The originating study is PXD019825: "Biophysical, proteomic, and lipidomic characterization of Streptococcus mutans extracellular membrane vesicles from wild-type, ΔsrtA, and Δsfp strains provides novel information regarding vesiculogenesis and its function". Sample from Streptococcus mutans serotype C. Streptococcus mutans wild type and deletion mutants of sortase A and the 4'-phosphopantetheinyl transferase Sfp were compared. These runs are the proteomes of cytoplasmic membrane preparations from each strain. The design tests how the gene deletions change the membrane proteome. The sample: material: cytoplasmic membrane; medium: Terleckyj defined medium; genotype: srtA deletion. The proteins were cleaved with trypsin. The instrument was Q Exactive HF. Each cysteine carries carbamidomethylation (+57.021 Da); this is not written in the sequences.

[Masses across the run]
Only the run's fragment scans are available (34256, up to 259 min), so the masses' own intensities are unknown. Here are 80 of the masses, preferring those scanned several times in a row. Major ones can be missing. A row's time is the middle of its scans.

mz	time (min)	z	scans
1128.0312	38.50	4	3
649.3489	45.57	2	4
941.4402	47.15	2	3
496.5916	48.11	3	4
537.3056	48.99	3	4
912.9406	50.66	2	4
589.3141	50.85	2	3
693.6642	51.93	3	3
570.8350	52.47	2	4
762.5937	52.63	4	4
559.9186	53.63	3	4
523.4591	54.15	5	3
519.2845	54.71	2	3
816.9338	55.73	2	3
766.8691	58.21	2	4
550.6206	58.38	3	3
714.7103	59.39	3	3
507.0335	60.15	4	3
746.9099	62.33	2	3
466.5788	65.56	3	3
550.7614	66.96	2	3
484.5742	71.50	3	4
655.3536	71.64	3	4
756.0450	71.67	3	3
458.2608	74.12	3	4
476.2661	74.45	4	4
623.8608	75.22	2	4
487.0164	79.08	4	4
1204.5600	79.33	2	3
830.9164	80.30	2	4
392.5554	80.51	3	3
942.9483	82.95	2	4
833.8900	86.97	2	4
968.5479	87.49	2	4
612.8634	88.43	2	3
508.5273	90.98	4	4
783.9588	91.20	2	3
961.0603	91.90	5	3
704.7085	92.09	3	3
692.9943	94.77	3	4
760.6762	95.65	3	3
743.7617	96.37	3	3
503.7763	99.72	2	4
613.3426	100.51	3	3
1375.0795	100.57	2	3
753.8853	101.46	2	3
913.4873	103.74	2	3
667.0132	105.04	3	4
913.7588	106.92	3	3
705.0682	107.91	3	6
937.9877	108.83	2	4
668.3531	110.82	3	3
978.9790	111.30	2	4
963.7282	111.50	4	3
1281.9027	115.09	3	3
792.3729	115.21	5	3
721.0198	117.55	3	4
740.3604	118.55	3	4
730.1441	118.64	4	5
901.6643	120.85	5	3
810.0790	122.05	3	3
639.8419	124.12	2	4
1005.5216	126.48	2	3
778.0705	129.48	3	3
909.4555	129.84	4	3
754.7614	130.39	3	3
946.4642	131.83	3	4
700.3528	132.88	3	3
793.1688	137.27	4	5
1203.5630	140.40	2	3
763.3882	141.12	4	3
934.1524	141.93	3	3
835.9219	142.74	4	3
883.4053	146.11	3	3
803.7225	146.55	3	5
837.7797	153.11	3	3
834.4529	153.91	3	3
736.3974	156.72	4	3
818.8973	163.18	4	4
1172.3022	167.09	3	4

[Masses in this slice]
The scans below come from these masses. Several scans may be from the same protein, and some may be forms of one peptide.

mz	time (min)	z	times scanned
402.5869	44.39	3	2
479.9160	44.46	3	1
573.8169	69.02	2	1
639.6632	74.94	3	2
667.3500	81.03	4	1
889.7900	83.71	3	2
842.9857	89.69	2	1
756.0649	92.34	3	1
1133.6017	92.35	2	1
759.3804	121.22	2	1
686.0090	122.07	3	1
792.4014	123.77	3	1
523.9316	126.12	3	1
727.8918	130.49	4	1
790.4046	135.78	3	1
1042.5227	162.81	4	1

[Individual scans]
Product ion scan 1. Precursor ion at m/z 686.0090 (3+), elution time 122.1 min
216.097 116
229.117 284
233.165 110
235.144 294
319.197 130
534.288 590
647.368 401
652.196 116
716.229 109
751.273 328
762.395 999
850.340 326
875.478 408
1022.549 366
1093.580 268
Peak annotations: 216.097 SQ internal, 229.117 LD internal, 235.144 a2, 319.197 y3, 534.288 y5, 647.368 y6, 751.273 b6, 762.395 y7, 850.340 b7, 875.478 y8, 1022.549 y9, 1093.580 y10
Best match: VYEDEDVLAFLDISQATK
Probability correct: 0.99
Protein: HIT family protein (IGS65_005810, A0AAX1K104)

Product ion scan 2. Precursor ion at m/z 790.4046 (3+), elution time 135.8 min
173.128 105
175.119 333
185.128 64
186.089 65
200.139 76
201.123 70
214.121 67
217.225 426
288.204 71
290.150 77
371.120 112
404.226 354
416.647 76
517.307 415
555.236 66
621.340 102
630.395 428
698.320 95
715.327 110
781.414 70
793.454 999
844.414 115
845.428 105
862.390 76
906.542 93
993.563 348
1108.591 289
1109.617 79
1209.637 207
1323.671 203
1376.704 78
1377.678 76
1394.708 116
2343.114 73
Peak annotations: 173.128 SL-CO internal, 175.119 y1, 185.128 LA internal, 201.123 SL internal, 290.150 AAF internal, 371.120 b4-H2O, 404.226 y3, 517.307 y4, 555.236 b6-H2O, 630.395 y5, 715.327 b8, 793.454 y6, 862.390 b9, 906.542 y7, 993.563 y8, 1108.591 y9, 1209.637 y10, 1323.671 y11, 1376.704 y12-H2O, 1377.678 y12-NH3, 1394.708 y12
Best match: EGDSLAAAFIANTDSIYILTQR
Probability correct: 0.99
Protein: a variant or close relative of DNA topoisomerase 4 subunit A (parC, Q8DTW6)

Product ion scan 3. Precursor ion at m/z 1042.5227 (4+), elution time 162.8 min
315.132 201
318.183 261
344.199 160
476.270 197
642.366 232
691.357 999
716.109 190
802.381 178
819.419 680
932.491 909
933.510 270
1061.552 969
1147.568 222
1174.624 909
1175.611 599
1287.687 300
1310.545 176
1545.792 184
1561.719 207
Peak annotations: 318.183 b3, 476.270 y4, 642.366 b7, 691.357 y6, 802.381 y7-NH3, 819.419 y7, 932.491 y8, 1061.552 y9, 1147.568 b12, 1174.624 y10, 1545.792 y13
Best match: VFAAGPVFSEAAGEIDLFTTVGEQGQEEILEIQSQSLEK
Probability correct: 0.90
Protein: DNA topoisomerase 4 subunit A (parC, Q8DTW6)

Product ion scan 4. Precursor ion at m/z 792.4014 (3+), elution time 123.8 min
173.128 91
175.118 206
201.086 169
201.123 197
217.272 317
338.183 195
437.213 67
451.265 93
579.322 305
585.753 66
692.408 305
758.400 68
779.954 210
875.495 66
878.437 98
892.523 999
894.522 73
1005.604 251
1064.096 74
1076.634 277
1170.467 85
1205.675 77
Peak annotations: 173.128 a2, 175.118 y1, 201.086 AE internal, 201.123 b2, 338.183 y2, 451.265 y3, 579.322 y4, 692.408 y5, 758.400 y13-H2O^2, 875.495 y7-NH3, 892.523 y7, 1005.604 y8, 1076.634 y9, 1205.675 y10
Best match: ISYDFSEEQAEAIVTLQLYR
Probability correct: 0.90
Protein: DNA topoisomerase 4 subunit A (parC, Q8DTW6)

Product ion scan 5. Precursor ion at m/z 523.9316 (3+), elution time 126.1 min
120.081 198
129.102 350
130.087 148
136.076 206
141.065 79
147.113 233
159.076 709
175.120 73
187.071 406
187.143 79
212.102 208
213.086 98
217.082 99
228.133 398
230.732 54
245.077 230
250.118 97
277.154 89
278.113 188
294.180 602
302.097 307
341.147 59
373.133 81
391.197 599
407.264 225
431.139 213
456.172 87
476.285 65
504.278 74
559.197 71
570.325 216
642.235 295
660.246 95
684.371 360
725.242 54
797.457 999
Peak annotations: 120.081 imm F, 129.102 y1-H2O, 130.087 y1-NH3, 136.076 imm Y, 147.113 y1, 159.076 a2, 187.071 b2, 217.082 DE-CO internal, 228.133 LN internal, 245.077 DE internal, 250.118 NY-CO internal, 277.154 y2-NH3, 278.113 NY internal, 294.180 y2, 302.097 b3, 373.133 DEQ internal, 391.197 LNY internal, 407.264 y3, 431.139 b4, 504.278 ILNY internal, 559.197 b5, 570.325 y4, 642.235 b6-H2O, 660.246 b6, 684.371 y5, 797.457 y6
Best match: DADEQTILNYLFK
Probability correct: 0.99
Protein: DNA topoisomerase 4 subunit A (parC, Q8DTW6)

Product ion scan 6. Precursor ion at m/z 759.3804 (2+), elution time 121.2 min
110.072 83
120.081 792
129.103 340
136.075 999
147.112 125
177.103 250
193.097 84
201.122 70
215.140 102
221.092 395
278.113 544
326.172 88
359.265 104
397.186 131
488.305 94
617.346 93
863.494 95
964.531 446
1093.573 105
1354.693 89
Peak annotations: 120.081 imm F, 129.103 y1-H2O, 136.075 imm Y, 147.112 y1, 193.097 a2, 221.092 b2, 278.113 b3, 359.265 y3, 488.305 y4, 617.346 y5, 863.494 y7, 964.531 y8, 1093.573 y9, 1354.693 y12
Best match: YGGFETFVEELVK
Probability correct: 0.99
Protein: Glycosyltransferase family 1 protein (IGS65_004000, A0AAX1K579)

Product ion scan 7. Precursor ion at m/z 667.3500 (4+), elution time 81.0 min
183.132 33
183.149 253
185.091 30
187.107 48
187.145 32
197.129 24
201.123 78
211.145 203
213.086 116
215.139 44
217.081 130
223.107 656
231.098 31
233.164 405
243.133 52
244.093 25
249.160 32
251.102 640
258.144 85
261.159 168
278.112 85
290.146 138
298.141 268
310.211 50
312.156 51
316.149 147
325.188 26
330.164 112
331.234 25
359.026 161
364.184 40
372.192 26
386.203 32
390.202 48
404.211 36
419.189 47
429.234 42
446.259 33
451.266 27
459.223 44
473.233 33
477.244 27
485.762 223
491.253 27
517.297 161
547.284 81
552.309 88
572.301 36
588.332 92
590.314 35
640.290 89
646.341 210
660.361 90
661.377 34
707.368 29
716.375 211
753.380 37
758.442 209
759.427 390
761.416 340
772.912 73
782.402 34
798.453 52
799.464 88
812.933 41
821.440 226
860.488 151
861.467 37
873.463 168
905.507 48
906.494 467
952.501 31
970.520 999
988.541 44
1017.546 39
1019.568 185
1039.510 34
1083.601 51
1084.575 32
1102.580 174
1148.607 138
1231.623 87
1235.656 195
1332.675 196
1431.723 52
Peak annotations: 233.164 a2, 258.144 TVG internal, 261.159 b2, 290.146 y2, 310.211 PLV internal, 312.156 ETV-H2O internal, 325.188 NPL internal, 330.164 ETV internal, 372.192 b3-H2O, 390.202 b3, 419.189 y3, 473.233 b4-H2O, 485.762 y8-H2O^2, 491.253 b4, 547.284 y4, 572.301 b5-H2O, 590.314 b5, 660.361 y5, 707.368 y12-H2O^2, 716.375 y12^2, 761.416 y6, 772.912 y13^2, 812.933 y14-NH3^2, 821.440 y14^2, 860.488 y7, 970.520 y8-H2O, 988.541 y8, 1084.575 y9-H2O, 1102.580 y9, 1231.623 y10, 1332.675 y11, 1431.723 y12
Best match: FIETVGTYNPLVTENQVTLKEDR
Probability correct: 0.99
Protein: Small ribosomal subunit protein bS16 (rpsP, Q8DUN9)

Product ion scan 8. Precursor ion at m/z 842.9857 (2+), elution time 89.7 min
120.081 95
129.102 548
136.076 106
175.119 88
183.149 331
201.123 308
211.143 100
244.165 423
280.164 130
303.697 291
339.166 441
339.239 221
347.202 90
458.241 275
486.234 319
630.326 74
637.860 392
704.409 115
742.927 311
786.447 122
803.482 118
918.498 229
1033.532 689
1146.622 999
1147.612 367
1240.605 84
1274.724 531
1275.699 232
Peak annotations: 175.119 y1, 183.149 PI-CO internal, 201.123 b2, 211.143 PI internal, 280.164 b3-H2O, 339.239 PIK internal, 347.202 y3, 637.860 y11^2, 704.409 y6, 742.927 y13^2, 786.447 y14^2, 803.482 y7, 918.498 y8, 1033.532 y9, 1146.622 y10, 1274.724 y11
Best match: ISPIKLDDVMLITAR
Probability correct: 0.99
Protein: DNA topoisomerase 4 subunit A (parC, Q8DTW6)

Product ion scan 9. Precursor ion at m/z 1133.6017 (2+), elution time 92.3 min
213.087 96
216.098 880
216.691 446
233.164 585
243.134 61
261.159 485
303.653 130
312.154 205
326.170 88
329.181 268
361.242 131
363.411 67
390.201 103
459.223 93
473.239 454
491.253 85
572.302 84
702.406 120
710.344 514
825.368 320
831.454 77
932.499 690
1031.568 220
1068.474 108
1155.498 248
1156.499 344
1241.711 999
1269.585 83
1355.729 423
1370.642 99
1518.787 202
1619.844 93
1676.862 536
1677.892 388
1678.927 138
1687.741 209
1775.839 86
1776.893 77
Against scan 7, the neutral mass is about 400.18 Da lighter. Recurring here: that scan's b2, b3 and b4. Shifted by that mass: that scan's y6 to 361.242 (y3 here), y9 to 702.406 (y6 here), y10 to 831.454 (y7 here), y11 to 932.499 (y8 here).
Peak annotations: 233.164 a2, 243.134 IE internal, 261.159 b2, 329.181 QVT internal, 361.242 y3, 390.201 b3, 473.239 b4-H2O, 491.253 b4, 572.302 b5-H2O, 702.406 y6, 831.454 y7, 932.499 y8, 1031.568 y9, 1241.711 y11, 1355.729 y12, 1518.787 y13, 1619.844 y14, 1676.862 y15
Best match: FIETVGTYNPLVTENQVTLK
Probability correct: 0.99
Protein: Small ribosomal subunit protein bS16 (rpsP, Q8DUN9)

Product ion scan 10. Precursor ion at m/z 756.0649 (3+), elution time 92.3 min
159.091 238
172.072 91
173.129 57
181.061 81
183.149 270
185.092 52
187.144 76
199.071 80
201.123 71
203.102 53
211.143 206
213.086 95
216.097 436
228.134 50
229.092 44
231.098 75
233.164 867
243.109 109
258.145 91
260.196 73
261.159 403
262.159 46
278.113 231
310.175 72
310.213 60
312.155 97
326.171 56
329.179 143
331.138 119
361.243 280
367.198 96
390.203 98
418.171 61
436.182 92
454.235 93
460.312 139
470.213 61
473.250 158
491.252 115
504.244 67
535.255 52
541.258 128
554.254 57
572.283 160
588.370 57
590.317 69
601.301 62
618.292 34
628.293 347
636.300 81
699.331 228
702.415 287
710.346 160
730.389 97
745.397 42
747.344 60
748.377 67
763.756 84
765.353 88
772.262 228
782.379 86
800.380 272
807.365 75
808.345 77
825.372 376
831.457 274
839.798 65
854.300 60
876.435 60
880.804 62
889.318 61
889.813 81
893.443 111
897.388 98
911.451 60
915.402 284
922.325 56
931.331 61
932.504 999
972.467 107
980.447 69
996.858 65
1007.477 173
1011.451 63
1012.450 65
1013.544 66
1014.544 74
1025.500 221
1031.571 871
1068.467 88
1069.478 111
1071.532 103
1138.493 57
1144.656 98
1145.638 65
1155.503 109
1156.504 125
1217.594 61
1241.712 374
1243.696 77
Same neutral mass as scan 9, at another charge and at about the same time. The peaks in common include scan 9's b3, b4, y3, y6, y7, y8, y9 and y11.
Peak annotations: 173.129 TV-CO internal, 183.149 PL-CO internal, 201.123 TV internal, 203.102 ET-CO internal, 211.143 PL internal, 213.086 ET-H2O internal, 228.134 QV internal, 231.098 ET internal, 233.164 a2, 243.109 NQ internal, 258.145 TVG internal, 260.196 y2, 261.159 b2, 278.113 YN internal, 310.213 PLV internal, 329.179 QVT internal, 361.243 y3, 390.203 b3, 436.182 GTYN internal, 460.312 y4, 491.252 b4, 588.370 y5, 590.317 b5, 702.415 y6, 831.457 y7, 893.443 b8-H2O, 911.451 b8, 932.504 y8, 1007.477 b9-H2O, 1014.544 y9-NH3, 1025.500 b9, 1031.571 y9, 1144.656 y10, 1241.712 y11
Best match: FIETVGTYNPLVTENQVTLK
Probability correct: 0.90
Protein: Small ribosomal subunit protein bS16 (rpsP, Q8DUN9)

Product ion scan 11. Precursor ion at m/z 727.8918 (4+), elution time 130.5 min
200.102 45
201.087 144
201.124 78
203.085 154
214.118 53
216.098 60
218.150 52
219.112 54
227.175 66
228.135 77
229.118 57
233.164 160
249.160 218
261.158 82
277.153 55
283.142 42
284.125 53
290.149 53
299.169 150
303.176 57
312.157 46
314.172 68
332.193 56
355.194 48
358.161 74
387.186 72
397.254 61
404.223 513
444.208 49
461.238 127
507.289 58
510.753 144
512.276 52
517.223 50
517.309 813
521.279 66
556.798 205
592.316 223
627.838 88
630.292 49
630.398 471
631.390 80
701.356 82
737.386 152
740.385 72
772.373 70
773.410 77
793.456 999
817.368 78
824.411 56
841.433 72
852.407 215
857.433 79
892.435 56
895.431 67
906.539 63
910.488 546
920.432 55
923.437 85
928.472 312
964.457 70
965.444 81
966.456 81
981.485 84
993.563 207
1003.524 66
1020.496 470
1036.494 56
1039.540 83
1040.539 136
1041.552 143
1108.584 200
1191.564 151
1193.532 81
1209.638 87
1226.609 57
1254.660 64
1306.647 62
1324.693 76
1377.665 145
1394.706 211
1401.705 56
Compared with scan 2, the neutral mass is about 539.35 Da heavier. Recurring here: scan 2's y4, y5, y6, y7, y8, y9, y10 and y12. Shifted by that mass: scan 2's b8 to 1254.660 (b13 here).
Peak annotations: 201.124 SL internal, 214.118 AAA internal, 216.098 NT internal, 219.112 AF internal, 227.175 IL internal, 228.135 IN internal, 233.164 FI-CO internal, 249.160 IY-CO internal, 261.158 FI internal, 277.153 IY internal, 290.149 AAF internal, 299.169 b3, 303.176 y2, 332.193 AFI internal, 355.194 b7-NH3^2, 387.186 DSLA internal, 404.223 y3, 512.276 b10-H2O^2, 517.309 y4, 521.279 b10^2, 556.798 b11^2, 592.316 b12^2, 627.838 b13^2, 630.398 y5, 701.356 b14^2, 793.456 y6, 824.411 b8-NH3, 841.433 b8, 906.539 y7, 928.472 b9, 993.563 y8, 1041.552 b10, 1108.584 y9, 1209.638 y10, 1254.660 b13, 1306.647 y11-NH3, 1394.706 y12, 1401.705 b14
Best match: AINLKEGDSLAAAFIANTDSIYILTQR
Probability correct: 0.99
Protein: a variant or close relative of DNA topoisomerase 4 subunit A (parC, Q8DTW6)
Likely interfering peptide: AEIYTNDLGTDILIEDIPADYLDQAK [z=4] - 201.087 b2, 218.150 y2, 314.172 b3, 852.407 y7, 920.432 b8, 923.437 y8, 1020.496 y9, 1193.532 b11

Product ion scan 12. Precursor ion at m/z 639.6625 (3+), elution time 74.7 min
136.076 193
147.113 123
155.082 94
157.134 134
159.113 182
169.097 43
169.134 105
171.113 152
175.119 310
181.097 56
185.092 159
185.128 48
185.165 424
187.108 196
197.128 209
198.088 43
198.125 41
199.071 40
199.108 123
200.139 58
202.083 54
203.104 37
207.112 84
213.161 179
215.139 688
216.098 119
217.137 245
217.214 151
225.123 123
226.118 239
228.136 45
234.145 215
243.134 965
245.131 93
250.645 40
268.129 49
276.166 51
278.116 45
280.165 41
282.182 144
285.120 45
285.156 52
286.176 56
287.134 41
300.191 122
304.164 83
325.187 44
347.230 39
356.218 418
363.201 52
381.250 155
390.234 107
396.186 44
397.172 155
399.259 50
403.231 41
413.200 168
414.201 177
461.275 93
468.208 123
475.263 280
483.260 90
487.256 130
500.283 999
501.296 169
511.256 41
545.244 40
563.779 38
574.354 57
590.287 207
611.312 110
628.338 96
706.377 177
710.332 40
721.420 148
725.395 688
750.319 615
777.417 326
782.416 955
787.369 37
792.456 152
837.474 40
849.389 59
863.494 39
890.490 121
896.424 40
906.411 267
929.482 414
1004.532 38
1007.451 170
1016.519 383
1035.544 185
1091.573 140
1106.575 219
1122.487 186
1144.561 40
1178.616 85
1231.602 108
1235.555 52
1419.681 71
Peak annotations: 175.119 y1, 185.165 a2, 213.161 b2, 276.166 y2, 282.182 b3-H2O, 286.176 SVV internal, 287.134 y5-NH3^2, 300.191 b3, 381.250 b4-H2O, 399.259 b4, 475.263 y4, 590.287 y5, 710.332 y13^2, 750.319 y6, 849.389 y7, 906.411 y8, 1007.451 y9, 1122.487 y10, 1235.555 y11
Best match: VISVVPSIDTGVCDAQTR
Probability correct: 0.99
Protein: Thiol peroxidase (tpx, Q8DUK3)
Likely interfering peptide: IEIMPTSQSFGPQPVER [z=3] - 243.134 b2, 304.164 y2, 356.218 b3, 403.231 y3, 487.256 b4, 500.283 y4, 628.338 y5, 725.395 y6, 782.416 y7, 929.482 y8, 1016.519 y9, 1231.602 y11

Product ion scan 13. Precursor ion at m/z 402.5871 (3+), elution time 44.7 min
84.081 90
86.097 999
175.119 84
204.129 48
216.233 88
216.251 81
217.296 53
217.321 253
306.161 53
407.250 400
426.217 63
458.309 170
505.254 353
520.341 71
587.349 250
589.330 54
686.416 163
Peak annotations: 86.097 imm L/I, 175.119 y1, 204.129 b3^2, 407.250 b3, 458.309 y4, 520.341 b4, 587.349 y5, 686.416 y6
Best match: RLHIVEGLIR
Probability correct: 0.99
Protein: DNA topoisomerase 4 subunit A (parC, Q8DTW6)

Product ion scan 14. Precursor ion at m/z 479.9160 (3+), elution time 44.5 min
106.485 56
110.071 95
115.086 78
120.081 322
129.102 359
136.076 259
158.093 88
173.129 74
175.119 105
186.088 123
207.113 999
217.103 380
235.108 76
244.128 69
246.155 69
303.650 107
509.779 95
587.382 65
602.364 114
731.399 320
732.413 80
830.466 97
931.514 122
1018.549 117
Peak annotations: 120.081 imm F, 158.093 y1-NH3, 175.119 y1, 186.088 NA internal, 207.113 a2, 235.108 b2, 509.779 y9^2, 602.364 y5, 731.399 y6, 830.466 y7, 931.514 y8, 1018.549 y9
Best match: SFNASTVEELGKR
Probability correct: 0.99
Protein: DNA topoisomerase 4 subunit A (parC, Q8DTW6)

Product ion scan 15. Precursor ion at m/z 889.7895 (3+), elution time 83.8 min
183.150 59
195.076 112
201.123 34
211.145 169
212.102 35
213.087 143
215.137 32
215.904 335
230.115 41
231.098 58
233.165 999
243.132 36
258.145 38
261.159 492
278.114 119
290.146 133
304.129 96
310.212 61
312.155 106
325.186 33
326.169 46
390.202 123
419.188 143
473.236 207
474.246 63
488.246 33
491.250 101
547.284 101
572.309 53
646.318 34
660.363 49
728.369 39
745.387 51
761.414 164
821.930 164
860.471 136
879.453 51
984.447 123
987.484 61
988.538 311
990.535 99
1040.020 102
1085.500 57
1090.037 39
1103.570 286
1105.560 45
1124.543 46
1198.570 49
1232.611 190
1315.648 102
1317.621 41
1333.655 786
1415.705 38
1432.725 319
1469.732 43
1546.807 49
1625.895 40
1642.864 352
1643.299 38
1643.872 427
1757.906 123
Compared with scan 7, this peptide measures about 0.98 Da heavier. The peaks in common include scan 7's b3, b4, y2, y3, y4, y5, y6 and y8. Moved by the same mass, divided by the ion's charge: scan 7's y9 to 1103.570, y10 to 1232.611, y11 to 1333.655, y12 to 1432.725, y14^2 to 821.930.
Peak annotations: 183.150 PL-CO internal, 201.123 TV internal, 211.145 PL internal, 212.102 NP internal, 213.087 ET-H2O internal, 215.137 TL internal, 231.098 ET internal, 233.165 a2, 243.132 IE internal, 258.145 KE internal, 261.159 b2, 278.114 YN internal, 290.146 y2, 310.212 PLV internal, 325.186 NPL internal, 390.202 b3, 419.188 y3, 473.236 b4-H2O, 488.246 YNPL internal, 491.250 b4, 547.284 y4, 572.309 b5-H2O, 660.363 y5, 761.414 y6, 821.930 y14^2, 988.538 y8, 1103.570 y9, 1232.611 y10, 1315.648 y11-H2O, 1333.655 y11, 1415.705 y12-NH3, 1432.725 y12, 1642.864 y14, 1643.872 y14 13C
Best match: FIETVGTYNPLVTEN(+0.98)QVTLKEDR
Probability correct: 0.95
Protein: Small ribosomal subunit protein bS16 (rpsP, Q8DUN9)

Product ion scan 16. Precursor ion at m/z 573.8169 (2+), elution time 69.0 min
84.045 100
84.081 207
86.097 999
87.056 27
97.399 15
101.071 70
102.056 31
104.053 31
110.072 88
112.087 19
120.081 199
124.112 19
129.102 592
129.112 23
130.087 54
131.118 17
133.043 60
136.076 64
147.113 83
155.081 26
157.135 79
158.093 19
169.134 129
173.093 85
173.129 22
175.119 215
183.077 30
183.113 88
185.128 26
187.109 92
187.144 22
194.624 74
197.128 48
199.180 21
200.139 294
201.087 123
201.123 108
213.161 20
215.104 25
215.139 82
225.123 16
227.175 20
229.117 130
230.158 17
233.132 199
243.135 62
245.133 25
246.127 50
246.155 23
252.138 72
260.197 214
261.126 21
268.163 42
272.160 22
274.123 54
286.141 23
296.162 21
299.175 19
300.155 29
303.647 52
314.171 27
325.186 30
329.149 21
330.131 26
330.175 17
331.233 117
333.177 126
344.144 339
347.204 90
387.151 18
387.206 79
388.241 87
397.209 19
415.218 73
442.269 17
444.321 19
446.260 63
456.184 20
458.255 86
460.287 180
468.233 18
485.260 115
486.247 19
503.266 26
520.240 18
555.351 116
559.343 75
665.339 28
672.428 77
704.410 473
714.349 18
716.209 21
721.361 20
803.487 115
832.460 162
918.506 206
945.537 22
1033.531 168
Compared with scan 8, this peptide measures about 538.34 Da lighter. Recurring here: scan 8's y1, y3, y6, y7, y8 and y9.
Peak annotations: 86.097 imm L/I, 104.053 imm M, 112.087 imm R-NH3, 129.112 imm R, 158.093 y1-NH3, 175.119 y1, 201.123 a2, 229.117 b2, 246.155 y2, 330.131 DDV internal, 330.175 y3-NH3, 344.144 b3, 347.204 y3, 460.287 y4, 704.410 y6, 803.487 y7, 918.506 y8, 1033.531 y9
Best match: LDDVMLITAR
Probability correct: 0.90
Protein: DNA topoisomerase 4 subunit A (parC, Q8DTW6)

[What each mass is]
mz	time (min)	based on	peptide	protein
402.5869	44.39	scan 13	RLHIVEGLIR	parC
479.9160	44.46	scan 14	SFNASTVEELGKR	parC
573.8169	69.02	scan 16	LDDVMLITAR	parC
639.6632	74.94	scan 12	VISVVPSIDTGVCDAQTR	tpx
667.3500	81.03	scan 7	FIETVGTYNPLVTENQVTLKEDR	rpsP
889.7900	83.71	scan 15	FIETVGTYNPLVTEN(+0.98)QVTLKEDR	rpsP
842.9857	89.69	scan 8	ISPIKLDDVMLITAR	parC
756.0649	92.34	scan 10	FIETVGTYNPLVTENQVTLK	rpsP
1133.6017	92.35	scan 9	FIETVGTYNPLVTENQVTLK	rpsP
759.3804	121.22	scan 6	YGGFETFVEELVK	Glycosyltransferase family 1 protein (A0AAX1K579)
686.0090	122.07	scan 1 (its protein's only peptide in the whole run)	VYEDEDVLAFLDISQATK	HIT family protein (A0AAX1K104) (rests on one peptide)
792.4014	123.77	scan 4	ISYDFSEEQAEAIVTLQLYR	parC
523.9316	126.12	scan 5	DADEQTILNYLFK	parC
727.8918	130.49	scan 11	AINLKEGDSLAAAFIANTDSIYILTQR	a variant or close relative of parC
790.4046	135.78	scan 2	EGDSLAAAFIANTDSIYILTQR	a variant or close relative of parC
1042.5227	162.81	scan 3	VFAAGPVFSEAAGEIDLFTTVGEQGQEEILEIQSQSLEK	parC

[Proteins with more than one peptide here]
- Scans 2, 3, 4, 5, 8, 11, 13, 14 and 16: 9 peptides of DNA topoisomerase 4 subunit A (parC, Q8DTW6) or of its close relatives.
- Scans 7, 9, 10 and 15: 2 peptides of Small ribosomal subunit protein bS16 (rpsP, Q8DUN9). These scans cover residues 33-55 of its 91 residues.